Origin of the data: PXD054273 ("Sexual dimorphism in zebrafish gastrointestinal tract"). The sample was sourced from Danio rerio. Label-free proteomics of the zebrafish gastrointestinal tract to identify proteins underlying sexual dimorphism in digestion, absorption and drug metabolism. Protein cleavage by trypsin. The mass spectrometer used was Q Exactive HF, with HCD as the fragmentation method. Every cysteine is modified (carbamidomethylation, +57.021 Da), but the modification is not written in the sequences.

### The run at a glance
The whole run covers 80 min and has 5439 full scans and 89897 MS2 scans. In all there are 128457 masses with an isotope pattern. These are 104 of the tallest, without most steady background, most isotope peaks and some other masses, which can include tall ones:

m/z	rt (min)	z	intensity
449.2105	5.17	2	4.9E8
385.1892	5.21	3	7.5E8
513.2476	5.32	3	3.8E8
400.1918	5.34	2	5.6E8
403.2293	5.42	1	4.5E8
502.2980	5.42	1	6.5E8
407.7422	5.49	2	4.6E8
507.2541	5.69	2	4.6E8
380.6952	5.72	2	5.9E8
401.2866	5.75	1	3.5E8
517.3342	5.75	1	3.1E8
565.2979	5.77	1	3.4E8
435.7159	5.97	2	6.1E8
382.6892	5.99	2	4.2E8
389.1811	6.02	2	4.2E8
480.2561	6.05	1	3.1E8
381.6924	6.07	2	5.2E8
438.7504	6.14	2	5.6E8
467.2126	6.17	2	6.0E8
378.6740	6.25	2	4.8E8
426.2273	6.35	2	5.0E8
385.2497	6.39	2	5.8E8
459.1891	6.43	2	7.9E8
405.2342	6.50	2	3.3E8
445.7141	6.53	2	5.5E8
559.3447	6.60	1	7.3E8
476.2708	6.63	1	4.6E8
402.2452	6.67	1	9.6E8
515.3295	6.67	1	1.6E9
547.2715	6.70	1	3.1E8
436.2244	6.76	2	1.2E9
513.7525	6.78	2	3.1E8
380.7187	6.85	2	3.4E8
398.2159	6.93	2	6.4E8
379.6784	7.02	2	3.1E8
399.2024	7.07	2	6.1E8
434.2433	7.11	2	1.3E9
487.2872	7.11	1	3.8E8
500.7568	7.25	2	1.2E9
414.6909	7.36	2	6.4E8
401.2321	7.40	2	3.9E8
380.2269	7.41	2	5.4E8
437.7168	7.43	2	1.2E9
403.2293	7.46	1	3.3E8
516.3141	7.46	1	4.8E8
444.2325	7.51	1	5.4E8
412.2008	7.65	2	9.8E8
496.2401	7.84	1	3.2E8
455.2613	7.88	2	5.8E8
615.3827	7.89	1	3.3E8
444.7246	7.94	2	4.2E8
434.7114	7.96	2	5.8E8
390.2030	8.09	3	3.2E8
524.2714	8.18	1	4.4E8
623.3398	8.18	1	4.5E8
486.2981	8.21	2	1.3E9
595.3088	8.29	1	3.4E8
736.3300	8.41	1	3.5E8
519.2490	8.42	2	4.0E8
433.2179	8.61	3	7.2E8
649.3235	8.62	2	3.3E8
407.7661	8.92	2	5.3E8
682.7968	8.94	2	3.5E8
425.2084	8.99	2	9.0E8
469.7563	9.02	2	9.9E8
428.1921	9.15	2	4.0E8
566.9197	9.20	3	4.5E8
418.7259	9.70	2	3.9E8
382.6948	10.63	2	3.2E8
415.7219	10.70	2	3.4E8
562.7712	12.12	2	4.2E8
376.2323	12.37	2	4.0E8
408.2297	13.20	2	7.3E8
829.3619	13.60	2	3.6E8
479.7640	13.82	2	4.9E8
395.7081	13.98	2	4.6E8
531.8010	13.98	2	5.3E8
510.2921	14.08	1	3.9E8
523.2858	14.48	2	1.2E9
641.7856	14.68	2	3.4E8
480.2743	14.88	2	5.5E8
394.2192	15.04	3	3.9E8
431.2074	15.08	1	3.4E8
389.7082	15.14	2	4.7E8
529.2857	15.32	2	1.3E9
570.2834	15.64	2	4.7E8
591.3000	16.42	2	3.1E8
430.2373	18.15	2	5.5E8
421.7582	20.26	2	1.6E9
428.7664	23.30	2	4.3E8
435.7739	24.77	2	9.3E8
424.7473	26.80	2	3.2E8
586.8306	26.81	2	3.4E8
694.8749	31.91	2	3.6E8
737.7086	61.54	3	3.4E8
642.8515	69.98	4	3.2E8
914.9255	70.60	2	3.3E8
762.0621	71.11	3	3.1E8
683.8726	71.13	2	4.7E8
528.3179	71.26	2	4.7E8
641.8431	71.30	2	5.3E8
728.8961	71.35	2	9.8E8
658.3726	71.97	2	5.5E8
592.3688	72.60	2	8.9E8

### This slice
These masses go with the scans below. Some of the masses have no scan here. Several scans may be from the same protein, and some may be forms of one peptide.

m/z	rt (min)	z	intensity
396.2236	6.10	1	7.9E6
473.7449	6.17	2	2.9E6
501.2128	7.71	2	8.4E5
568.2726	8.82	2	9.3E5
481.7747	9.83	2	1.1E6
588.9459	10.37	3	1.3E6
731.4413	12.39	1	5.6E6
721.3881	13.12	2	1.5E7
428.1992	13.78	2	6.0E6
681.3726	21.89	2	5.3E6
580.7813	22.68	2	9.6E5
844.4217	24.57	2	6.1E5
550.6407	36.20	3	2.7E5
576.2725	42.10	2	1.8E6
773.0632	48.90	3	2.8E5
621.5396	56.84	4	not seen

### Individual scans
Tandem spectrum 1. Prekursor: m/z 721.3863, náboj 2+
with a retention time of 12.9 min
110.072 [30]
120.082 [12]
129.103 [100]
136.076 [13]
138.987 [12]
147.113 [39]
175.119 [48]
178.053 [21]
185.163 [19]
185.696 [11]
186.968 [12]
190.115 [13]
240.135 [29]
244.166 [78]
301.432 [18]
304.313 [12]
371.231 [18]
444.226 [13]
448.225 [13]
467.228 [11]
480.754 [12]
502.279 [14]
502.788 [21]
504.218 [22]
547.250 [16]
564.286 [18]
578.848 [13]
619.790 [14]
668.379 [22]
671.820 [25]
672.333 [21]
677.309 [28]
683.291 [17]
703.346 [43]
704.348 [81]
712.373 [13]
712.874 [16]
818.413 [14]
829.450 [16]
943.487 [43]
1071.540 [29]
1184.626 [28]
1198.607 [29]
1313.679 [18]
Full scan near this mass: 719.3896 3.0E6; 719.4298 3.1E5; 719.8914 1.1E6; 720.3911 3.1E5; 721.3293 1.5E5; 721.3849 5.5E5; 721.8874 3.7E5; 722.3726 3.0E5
Peak identities: nothing assigned
Peptide call: no confident match

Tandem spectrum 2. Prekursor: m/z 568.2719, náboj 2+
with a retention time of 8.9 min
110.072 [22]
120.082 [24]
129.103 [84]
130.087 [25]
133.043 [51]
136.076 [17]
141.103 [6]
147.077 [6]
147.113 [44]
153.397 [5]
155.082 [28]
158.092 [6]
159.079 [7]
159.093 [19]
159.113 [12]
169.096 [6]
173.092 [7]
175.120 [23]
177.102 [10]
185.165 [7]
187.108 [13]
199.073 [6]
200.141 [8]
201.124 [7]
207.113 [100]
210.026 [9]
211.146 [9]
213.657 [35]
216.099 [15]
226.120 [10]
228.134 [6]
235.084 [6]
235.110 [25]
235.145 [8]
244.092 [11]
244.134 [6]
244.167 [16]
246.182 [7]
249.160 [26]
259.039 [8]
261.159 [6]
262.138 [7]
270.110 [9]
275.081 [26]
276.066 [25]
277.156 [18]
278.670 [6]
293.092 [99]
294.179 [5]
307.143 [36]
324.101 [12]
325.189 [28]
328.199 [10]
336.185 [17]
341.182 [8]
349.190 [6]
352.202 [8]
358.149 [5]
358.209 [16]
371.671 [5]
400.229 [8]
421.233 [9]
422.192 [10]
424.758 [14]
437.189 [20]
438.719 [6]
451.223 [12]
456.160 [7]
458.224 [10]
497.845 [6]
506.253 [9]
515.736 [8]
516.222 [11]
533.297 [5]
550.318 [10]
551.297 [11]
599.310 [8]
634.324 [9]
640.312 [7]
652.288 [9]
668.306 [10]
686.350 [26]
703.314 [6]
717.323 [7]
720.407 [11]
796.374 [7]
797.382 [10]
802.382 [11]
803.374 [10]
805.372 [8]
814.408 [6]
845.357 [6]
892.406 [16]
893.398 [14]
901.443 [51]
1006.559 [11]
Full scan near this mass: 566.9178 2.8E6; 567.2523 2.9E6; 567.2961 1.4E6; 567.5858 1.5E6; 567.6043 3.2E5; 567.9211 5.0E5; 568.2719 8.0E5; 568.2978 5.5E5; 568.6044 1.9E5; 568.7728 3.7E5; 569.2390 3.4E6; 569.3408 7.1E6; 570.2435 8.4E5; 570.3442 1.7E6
Peak identities: 147.113 (y1); 262.138 (y2); 599.310 (y5); 686.350 (y6); 814.408 (y7); 901.443 (y8); 451.223 (y8(2+)); 235.110 (b2); 129.103 (y1-H2O); 130.087 (y1-NH3); 244.134 (y2-H2O); 797.382 (y7-NH3); 207.113 (a2); 110.072 (imm. H); 120.082 (imm. F)
Peptide call: SFSQSSHLDK, good

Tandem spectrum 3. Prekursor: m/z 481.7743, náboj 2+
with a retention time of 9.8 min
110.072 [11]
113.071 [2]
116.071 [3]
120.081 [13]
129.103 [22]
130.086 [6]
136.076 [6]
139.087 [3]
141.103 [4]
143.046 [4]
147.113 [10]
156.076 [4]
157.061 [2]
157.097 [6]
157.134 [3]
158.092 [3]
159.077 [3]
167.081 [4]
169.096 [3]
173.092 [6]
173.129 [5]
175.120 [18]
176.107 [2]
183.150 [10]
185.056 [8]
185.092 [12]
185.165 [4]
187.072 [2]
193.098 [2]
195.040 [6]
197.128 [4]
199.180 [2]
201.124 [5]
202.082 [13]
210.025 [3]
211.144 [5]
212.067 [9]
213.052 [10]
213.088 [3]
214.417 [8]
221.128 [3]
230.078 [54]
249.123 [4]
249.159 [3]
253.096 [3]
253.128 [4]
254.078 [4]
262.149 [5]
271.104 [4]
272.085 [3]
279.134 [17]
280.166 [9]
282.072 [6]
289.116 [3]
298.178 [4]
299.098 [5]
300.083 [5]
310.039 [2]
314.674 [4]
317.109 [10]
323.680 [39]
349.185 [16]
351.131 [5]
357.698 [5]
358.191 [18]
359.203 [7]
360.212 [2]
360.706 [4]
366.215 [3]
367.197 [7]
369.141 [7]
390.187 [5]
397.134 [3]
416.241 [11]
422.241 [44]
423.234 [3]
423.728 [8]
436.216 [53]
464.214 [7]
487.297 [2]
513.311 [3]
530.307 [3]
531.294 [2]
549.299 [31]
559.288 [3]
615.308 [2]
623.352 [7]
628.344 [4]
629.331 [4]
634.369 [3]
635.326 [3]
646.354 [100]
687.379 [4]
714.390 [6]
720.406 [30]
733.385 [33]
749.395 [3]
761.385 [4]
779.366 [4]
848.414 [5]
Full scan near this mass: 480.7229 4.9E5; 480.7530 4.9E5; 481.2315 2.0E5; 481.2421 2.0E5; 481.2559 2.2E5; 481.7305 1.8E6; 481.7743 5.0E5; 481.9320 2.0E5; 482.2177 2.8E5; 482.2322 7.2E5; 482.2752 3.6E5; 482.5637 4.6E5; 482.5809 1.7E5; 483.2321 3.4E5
Peak identities: 175.120 (y1); 262.149 (y2); 359.203 (y3); 487.297 (y4); 634.369 (y5); 201.124 (b2); 158.092 (y1-NH3); 173.129 (a2); 120.081 (imm. F)
Peptide call: LSQFKPSR, fair

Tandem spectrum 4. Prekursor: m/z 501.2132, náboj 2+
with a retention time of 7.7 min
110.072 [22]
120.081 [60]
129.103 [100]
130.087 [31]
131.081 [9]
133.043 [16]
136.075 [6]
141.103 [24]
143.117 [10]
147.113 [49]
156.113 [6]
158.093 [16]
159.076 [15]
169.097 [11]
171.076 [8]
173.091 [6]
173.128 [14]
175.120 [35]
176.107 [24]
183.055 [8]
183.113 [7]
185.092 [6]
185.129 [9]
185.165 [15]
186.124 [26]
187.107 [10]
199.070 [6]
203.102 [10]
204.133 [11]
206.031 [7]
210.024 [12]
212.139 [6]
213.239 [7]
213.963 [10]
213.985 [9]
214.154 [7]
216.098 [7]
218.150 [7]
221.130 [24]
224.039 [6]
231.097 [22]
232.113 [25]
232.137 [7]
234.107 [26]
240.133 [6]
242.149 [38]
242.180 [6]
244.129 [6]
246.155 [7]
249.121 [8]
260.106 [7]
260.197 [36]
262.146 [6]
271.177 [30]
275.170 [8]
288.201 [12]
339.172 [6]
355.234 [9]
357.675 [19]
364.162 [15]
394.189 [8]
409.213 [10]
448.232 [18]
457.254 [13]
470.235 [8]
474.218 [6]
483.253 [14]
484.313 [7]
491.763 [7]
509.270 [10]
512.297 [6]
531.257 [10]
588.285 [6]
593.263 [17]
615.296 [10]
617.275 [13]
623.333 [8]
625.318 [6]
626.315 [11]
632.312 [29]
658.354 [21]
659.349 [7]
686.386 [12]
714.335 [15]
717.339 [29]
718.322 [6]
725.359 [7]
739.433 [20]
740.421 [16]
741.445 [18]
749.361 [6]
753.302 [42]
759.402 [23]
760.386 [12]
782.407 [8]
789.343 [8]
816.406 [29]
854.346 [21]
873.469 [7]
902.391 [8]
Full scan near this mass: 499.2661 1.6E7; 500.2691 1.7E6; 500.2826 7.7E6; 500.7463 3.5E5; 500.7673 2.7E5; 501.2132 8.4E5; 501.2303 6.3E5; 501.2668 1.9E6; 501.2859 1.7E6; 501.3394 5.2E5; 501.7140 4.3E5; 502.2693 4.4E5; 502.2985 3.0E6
Peak identities: 147.113 (y1); 204.133 (y2); 364.162 (y3); 593.263 (y5); 753.302 (y6); 854.346 (y7); 249.121 (b2); 129.103 (y1-H2O); 130.087 (y1-NH3); 186.124 (y2-H2O); 187.107 (y2-NH3); 221.130 (a2); 120.081 (imm. F); 133.043 (imm. C(cam))
Peptide call: FTCTQCGK, firm

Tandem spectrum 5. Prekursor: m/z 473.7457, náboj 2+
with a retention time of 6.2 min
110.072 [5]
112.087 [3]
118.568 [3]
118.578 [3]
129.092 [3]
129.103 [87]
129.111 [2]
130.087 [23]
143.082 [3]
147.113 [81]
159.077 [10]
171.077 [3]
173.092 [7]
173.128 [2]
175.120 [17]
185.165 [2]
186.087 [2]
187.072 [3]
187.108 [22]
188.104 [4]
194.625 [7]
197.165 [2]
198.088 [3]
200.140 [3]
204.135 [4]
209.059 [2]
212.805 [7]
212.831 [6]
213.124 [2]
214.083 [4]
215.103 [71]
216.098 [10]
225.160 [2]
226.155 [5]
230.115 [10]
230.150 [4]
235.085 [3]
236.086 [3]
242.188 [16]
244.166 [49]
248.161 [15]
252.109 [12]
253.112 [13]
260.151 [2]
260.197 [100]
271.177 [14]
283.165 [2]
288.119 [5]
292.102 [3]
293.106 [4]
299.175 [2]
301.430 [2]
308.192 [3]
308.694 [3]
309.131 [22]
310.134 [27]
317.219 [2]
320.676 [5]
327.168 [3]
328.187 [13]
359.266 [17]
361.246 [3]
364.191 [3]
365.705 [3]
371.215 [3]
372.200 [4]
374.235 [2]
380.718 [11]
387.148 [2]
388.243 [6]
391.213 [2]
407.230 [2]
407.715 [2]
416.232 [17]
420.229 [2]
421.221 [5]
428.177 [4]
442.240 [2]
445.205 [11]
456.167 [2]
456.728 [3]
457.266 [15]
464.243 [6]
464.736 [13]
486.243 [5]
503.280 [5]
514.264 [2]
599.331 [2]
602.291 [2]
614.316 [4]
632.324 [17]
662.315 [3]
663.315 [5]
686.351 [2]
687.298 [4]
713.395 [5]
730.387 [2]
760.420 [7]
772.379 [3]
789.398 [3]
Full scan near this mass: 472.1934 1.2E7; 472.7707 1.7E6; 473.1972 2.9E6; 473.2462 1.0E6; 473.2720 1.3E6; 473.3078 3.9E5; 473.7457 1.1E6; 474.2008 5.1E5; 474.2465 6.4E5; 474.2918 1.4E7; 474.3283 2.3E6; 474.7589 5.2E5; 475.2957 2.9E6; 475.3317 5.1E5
Peak identities: 147.113 (y1); 260.197 (y2); 374.235 (y3); 503.280 (y4); 632.324 (y5); 760.420 (y6); 380.718 (y6(2+)); 416.232 (y7(2+)); 187.072 (b2); 687.298 (b6); 129.103 (y1-H2O); 130.087 (y1-NH3); 242.188 (y2-H2O); 614.316 (y5-H2O); 372.200 (y6-NH3(2+)); 407.230 (y7-H2O(2+)); 407.715 (y7-NH3(2+)); 159.077 (a2); 464.736 (precursor-H2O(2+))
Peptide call: DAKEENIK, firm

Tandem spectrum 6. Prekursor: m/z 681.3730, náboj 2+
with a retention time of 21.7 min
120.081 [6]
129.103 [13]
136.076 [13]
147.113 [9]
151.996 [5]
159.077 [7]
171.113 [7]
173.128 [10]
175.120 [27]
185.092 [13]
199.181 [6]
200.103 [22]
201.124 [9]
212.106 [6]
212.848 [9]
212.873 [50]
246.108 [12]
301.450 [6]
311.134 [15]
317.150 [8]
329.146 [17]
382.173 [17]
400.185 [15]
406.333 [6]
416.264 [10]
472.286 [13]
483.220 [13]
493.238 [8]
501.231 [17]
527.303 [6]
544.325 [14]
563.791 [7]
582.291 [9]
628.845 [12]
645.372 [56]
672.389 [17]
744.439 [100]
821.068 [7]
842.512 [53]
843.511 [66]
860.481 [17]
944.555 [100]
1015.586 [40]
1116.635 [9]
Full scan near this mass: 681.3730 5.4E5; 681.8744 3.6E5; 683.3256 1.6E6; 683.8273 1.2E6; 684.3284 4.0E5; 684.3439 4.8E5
Peak identities: 175.120 (y1); 416.264 (y3); 544.325 (y4); 645.372 (y5); 744.439 (y6); 843.511 (y7); 944.555 (y8); 1015.586 (y9); 1116.635 (y10); 246.108 (b3); 527.303 (y4-NH3); 628.845 (y12-H2O(2+)); 329.146 (b4-H2O); 400.185 (b5-H2O); 501.231 (b6-H2O); 159.077 (internal GT); 173.128 (internal TV-CO); 201.124 (internal TV)
Peptide call: SGTTATVVTQQIR, firm

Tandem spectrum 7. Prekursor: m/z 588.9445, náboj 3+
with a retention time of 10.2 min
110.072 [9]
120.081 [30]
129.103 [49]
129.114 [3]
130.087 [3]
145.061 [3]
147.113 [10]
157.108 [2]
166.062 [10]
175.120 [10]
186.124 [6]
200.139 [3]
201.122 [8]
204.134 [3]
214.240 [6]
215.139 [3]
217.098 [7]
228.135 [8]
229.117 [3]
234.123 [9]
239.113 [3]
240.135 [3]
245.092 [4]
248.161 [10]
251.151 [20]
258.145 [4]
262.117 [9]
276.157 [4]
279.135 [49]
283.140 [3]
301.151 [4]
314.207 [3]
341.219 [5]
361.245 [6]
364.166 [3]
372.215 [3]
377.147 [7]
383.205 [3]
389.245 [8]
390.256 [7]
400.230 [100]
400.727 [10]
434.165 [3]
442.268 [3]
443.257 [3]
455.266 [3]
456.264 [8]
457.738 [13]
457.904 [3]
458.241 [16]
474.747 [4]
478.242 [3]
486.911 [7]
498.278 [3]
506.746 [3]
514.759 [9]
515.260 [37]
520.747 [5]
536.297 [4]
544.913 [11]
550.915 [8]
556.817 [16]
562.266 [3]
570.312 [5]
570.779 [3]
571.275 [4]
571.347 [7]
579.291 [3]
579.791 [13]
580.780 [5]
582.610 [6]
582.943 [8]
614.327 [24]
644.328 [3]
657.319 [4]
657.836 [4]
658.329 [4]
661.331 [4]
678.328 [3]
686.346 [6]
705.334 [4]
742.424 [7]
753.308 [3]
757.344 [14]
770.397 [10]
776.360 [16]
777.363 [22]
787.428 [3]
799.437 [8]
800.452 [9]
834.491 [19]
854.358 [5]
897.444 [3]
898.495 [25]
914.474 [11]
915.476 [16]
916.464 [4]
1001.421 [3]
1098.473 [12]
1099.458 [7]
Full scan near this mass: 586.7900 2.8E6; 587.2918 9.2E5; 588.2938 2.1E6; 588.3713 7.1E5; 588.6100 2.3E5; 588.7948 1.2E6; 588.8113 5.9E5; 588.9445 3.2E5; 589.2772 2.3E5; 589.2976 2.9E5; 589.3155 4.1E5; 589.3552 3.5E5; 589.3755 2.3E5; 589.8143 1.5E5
Peak identities: 147.113 (y1); 204.134 (y2); 364.166 (y3); 753.308 (y6); 854.358 (y7); 1001.421 (y8); 1098.473 (y9); 757.344 (y13(2+)); 550.915 (y14(3+)); 251.151 (b2); 129.103 (y1-H2O); 130.087 (y1-NH3); 186.124 (y2-H2O); 582.610 (precursor-H2O(3+)); 582.943 (precursor-NH3(3+)); 110.072 (imm. H); 120.081 (imm. F)
Peptide call: IHTGEKPFTCTQCGK at M+1, tentative; or LHTGEKPFTCTQCGK at M+1, speculative
The I/L forms fit the peaks equally well.

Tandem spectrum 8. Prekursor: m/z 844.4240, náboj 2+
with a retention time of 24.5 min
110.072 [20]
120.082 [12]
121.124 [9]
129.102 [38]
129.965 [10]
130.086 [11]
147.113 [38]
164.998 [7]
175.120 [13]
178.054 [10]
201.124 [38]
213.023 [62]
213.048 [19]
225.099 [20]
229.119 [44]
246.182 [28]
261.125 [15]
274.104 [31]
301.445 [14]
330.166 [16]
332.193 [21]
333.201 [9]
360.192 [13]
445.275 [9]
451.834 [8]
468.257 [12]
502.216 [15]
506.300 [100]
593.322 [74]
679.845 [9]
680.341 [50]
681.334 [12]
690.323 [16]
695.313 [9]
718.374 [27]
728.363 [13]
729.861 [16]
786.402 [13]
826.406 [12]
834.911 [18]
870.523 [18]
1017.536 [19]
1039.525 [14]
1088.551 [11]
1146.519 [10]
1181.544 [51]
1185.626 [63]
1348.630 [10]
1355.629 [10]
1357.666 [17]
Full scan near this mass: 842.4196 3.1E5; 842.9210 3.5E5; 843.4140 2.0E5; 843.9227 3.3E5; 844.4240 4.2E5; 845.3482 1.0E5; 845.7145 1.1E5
Peak identities: 147.113 (y1); 246.182 (y2); 506.300 (y4); 718.374 (y6); 1017.536 (y9); 1185.626 (y11); 593.322 (y11(2+)); 1357.666 (y13); 729.861 (y14(2+)); 786.402 (y15(2+)); 229.119 (b2); 330.166 (b3); 502.216 (b5); 1181.544 (b12); 129.102 (y1-H2O); 130.086 (y1-NH3); 201.124 (a2); 834.911 (precursor-H2O(2+)); 261.125 (internal PY); 274.104 (internal TGD); 360.192 (internal PYV); 468.257 (internal PAGNK)
Peptide call: DLTGDPAGNKPDPYVK at M+1, firm

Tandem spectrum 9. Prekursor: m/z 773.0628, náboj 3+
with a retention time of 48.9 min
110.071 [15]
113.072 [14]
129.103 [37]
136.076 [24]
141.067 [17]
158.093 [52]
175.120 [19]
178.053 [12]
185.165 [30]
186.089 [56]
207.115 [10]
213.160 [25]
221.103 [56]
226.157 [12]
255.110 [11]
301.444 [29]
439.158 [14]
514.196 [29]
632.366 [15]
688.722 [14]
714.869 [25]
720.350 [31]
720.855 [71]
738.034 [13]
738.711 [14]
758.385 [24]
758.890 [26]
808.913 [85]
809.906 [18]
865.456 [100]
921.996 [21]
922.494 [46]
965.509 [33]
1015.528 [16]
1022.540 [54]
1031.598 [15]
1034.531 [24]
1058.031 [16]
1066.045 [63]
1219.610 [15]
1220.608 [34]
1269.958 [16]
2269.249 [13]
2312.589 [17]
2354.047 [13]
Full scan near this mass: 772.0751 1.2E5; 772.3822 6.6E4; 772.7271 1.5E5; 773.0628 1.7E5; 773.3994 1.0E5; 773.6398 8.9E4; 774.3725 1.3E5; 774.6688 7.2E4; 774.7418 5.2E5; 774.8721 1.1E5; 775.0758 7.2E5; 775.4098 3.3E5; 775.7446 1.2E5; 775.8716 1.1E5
Peak identities: 175.120 (y1); 632.366 (y6); 714.869 (y13(2+)); 758.385 (y14(2+)); 808.913 (y15(2+)); 865.456 (y16(2+)); 921.996 (y17(2+)); 965.509 (y18(2+)); 1022.540 (y19(2+)); 1066.045 (y20(2+)); 186.089 (b2); 255.110 (b3-H2O); 158.093 (a2); 110.071 (imm. H); 758.890 (y14(2+) M+1); 922.494 (y17(2+) M+1)
Peptide call: NASNSLITSHFRPSGDSSIIGR at M+1, good

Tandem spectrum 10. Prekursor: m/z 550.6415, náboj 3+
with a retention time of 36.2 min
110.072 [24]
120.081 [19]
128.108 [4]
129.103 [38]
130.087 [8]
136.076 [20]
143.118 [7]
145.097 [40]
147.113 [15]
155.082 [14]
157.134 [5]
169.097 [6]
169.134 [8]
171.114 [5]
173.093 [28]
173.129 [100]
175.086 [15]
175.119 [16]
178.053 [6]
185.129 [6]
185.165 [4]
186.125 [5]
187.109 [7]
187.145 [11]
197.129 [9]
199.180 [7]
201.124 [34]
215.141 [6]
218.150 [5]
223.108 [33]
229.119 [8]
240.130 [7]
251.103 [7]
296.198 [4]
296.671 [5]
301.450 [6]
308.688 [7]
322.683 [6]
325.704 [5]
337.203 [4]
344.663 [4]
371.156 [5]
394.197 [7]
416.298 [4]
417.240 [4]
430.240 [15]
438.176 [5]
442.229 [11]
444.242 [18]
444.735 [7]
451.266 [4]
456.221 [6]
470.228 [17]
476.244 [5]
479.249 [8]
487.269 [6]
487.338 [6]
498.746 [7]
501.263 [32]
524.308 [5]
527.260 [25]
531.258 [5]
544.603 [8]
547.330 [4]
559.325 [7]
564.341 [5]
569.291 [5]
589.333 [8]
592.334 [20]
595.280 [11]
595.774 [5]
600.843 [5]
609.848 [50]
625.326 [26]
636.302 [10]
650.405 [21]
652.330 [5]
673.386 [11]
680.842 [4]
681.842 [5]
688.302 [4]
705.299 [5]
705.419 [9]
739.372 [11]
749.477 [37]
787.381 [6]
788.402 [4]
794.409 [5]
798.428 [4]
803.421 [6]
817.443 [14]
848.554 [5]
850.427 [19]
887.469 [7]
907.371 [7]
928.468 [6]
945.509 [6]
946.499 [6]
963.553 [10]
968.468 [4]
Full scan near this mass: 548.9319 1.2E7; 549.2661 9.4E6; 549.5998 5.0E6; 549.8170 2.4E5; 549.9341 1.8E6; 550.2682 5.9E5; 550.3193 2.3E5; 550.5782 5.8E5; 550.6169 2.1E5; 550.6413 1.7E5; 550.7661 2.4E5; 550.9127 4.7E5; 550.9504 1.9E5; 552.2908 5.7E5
Peak identities: 147.113 (y1); 476.244 (y4); 589.333 (y5); 817.443 (y7); 945.509 (y8); 479.249 (b4); 240.130 (b4(2+)); 592.334 (b5); 296.671 (b5(2+)); 705.419 (b6); 417.240 (b7(2+)); 129.103 (y1-H2O); 130.087 (y1-NH3); 173.093 (y3-NH3(2+)); 928.468 (y8-NH3); 564.341 (a5); 110.072 (imm. H)
Peptide call: RHNALIQEVINQSK, fair

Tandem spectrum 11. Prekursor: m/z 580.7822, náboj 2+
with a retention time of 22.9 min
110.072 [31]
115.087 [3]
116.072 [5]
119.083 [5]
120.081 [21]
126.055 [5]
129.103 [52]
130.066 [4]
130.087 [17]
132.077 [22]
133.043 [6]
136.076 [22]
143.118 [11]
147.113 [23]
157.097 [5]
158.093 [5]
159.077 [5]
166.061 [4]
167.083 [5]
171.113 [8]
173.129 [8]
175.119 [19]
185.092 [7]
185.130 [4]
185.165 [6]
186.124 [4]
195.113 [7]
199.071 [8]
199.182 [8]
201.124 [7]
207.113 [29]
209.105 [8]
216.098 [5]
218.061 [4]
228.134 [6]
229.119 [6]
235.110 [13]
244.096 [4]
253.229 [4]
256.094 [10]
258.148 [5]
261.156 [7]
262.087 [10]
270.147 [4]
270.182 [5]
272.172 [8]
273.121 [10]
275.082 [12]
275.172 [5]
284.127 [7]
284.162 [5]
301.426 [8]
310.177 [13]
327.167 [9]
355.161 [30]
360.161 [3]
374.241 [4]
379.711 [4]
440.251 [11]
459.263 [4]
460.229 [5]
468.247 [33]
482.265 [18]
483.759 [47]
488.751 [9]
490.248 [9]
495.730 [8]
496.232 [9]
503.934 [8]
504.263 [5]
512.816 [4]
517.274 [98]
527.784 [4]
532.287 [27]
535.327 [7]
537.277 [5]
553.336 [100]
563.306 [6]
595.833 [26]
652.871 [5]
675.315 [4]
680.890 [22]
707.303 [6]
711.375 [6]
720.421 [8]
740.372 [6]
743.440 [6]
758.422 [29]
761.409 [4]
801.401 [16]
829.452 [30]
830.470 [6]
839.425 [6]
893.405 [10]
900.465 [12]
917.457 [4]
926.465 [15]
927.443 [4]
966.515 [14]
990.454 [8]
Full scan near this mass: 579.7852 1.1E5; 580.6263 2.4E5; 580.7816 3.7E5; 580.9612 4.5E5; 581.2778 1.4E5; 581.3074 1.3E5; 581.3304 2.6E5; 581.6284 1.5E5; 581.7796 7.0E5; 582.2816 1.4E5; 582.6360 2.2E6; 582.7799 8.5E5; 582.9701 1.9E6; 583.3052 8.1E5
Peak identities: 147.113 (y1); 261.156 (y2); 374.241 (y3); 711.375 (y6); 839.425 (y7); 926.465 (y8); 537.277 (y9(2+)); 235.110 (b2); 129.103 (y1-H2O); 130.087 (y1-NH3); 207.113 (a2); 120.081 (imm. F); 136.076 (imm. Y)
Peptide call: SFSQSSYLNK, good

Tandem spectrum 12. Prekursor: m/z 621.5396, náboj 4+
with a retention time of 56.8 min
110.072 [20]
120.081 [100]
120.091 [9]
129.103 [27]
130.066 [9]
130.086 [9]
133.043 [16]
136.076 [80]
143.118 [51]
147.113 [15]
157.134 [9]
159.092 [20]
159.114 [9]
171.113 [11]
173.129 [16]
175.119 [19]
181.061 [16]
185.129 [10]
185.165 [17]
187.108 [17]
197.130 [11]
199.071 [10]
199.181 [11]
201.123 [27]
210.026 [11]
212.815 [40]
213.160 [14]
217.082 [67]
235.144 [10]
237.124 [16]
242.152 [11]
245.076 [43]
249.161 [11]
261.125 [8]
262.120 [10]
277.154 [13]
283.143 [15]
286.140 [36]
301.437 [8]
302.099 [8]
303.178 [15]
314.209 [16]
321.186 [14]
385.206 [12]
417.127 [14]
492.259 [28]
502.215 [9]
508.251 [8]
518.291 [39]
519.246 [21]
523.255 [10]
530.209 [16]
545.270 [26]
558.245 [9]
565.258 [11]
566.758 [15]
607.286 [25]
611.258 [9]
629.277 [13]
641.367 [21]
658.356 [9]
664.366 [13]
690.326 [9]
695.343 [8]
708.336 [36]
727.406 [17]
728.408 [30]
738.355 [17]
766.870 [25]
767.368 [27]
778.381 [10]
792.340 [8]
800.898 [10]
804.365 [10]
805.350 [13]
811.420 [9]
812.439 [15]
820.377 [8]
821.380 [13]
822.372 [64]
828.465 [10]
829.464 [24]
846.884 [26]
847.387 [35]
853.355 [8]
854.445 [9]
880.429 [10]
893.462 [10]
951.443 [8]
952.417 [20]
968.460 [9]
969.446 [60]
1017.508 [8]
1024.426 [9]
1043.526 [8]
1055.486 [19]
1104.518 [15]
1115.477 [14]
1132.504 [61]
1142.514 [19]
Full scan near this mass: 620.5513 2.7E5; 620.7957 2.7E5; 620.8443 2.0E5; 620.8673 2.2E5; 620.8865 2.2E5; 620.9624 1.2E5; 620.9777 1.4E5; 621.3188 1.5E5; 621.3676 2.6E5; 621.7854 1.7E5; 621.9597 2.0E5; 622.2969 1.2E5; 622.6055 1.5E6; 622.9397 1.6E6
Peak identities: nothing assigned
Peptide call: no reliable match

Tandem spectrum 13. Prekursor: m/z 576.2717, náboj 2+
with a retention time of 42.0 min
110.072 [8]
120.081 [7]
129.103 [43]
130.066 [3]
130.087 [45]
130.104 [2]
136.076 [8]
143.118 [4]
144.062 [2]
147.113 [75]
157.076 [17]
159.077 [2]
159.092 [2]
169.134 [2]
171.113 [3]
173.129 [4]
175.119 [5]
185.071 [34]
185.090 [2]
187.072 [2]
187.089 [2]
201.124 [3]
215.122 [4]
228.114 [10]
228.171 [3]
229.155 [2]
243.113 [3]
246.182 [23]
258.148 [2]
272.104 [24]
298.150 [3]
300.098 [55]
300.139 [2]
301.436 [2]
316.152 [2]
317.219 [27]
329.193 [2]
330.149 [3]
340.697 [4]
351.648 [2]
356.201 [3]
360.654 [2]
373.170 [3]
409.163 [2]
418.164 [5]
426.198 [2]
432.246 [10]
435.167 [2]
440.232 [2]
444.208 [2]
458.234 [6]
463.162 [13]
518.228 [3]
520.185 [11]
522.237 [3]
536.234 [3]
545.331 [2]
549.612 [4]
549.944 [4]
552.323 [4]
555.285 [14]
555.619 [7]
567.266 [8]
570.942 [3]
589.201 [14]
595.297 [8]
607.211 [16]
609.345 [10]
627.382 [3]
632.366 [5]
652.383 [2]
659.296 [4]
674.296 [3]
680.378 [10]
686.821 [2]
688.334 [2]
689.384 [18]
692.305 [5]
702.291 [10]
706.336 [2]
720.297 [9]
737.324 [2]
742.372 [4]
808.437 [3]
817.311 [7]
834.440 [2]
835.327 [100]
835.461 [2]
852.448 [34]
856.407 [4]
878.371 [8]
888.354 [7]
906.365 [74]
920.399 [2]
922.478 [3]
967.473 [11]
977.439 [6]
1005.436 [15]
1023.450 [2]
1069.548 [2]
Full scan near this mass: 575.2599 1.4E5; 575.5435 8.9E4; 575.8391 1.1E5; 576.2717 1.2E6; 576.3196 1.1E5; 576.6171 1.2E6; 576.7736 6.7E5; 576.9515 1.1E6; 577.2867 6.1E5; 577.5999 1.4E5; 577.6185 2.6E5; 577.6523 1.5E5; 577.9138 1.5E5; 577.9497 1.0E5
Peak identities: 147.113 (y1); 246.182 (y2); 317.219 (y3); 432.246 (y4); 545.331 (y5); 632.366 (y6); 520.185 (b5); 607.211 (b6); 720.297 (b7); 835.327 (b8); 906.365 (b9); 1005.436 (b10); 129.103 (y1-H2O); 130.087 (y1-NH3); 228.171 (y2-H2O); 229.155 (y2-NH3); 589.201 (b6-H2O); 702.291 (b7-H2O); 817.311 (b8-H2O); 888.354 (b9-H2O); 692.305 (a7); 878.371 (a9); 977.439 (a10); 567.266 (precursor-H2O(2+)); 143.118 (internal AV-CO); 159.077 (internal DA-CO); 171.113 (internal AV); 173.129 (internal SI-CO); 187.072 (internal DA); 201.124 (internal SI); 316.152 (internal SID); 130.104 (y1-H2O M+1)
Peptide call: (+43.01)-M(+15.99)AGSNSIDAVK, good

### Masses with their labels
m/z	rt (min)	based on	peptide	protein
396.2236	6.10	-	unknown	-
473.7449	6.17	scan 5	DAKEENIK	tpm3
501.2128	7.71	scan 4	FTCTQCGK	Uncharacterized protein isoform X1 (A0AC58JF21)
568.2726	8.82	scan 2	SFSQSSHLDK	Uncharacterized protein isoform X1 (A0AC58JF21) (or a close relative)
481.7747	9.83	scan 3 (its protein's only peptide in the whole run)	LSQFKPSR (uncertain)	alpk3b, if the peptide is right (rests on one peptide)
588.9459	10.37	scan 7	IHTGEKPFTCTQCGK at M+1 (I or L uncertain)	Uncharacterized protein isoform X1 (A0AC58JF21)
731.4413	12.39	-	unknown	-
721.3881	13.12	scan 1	unknown	-
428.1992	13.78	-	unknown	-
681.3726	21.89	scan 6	SGTTATVVTQQIR	ponzr1
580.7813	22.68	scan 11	SFSQSSYLNK	Uncharacterized protein isoform X1 (A0AC58JF21)
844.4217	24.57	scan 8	DLTGDPAGNKPDPYVK at M+1	si:ch211-240l19.6
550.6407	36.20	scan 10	RHNALIQEVINQSK (uncertain)	cul2, if the peptide is right
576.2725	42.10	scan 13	(+43.01)-M(+15.99)AGSNSIDAVK	tpm3
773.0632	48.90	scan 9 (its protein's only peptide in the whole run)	NASNSLITSHFRPSGDSSIIGR at M+1	ddhd2 (rests on one peptide)
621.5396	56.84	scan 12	unknown	-

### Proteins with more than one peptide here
- Scans 2, 4, 7 and 11: 4 peptides of Uncharacterized protein isoform X1 (LOC137491042, A0AC58JF21). These scans cover residues 87-101, 214-223 and 270-279 of its 326 residues. 1 of the peptides could also come from a close relative.
- Scans 5 and 13: 2 peptides of Tropomyosin alpha-3 chain isoform X5 (tpm3, A0AC58HXM2). These scans cover residues 1-11 and 226-233 of its 248 residues.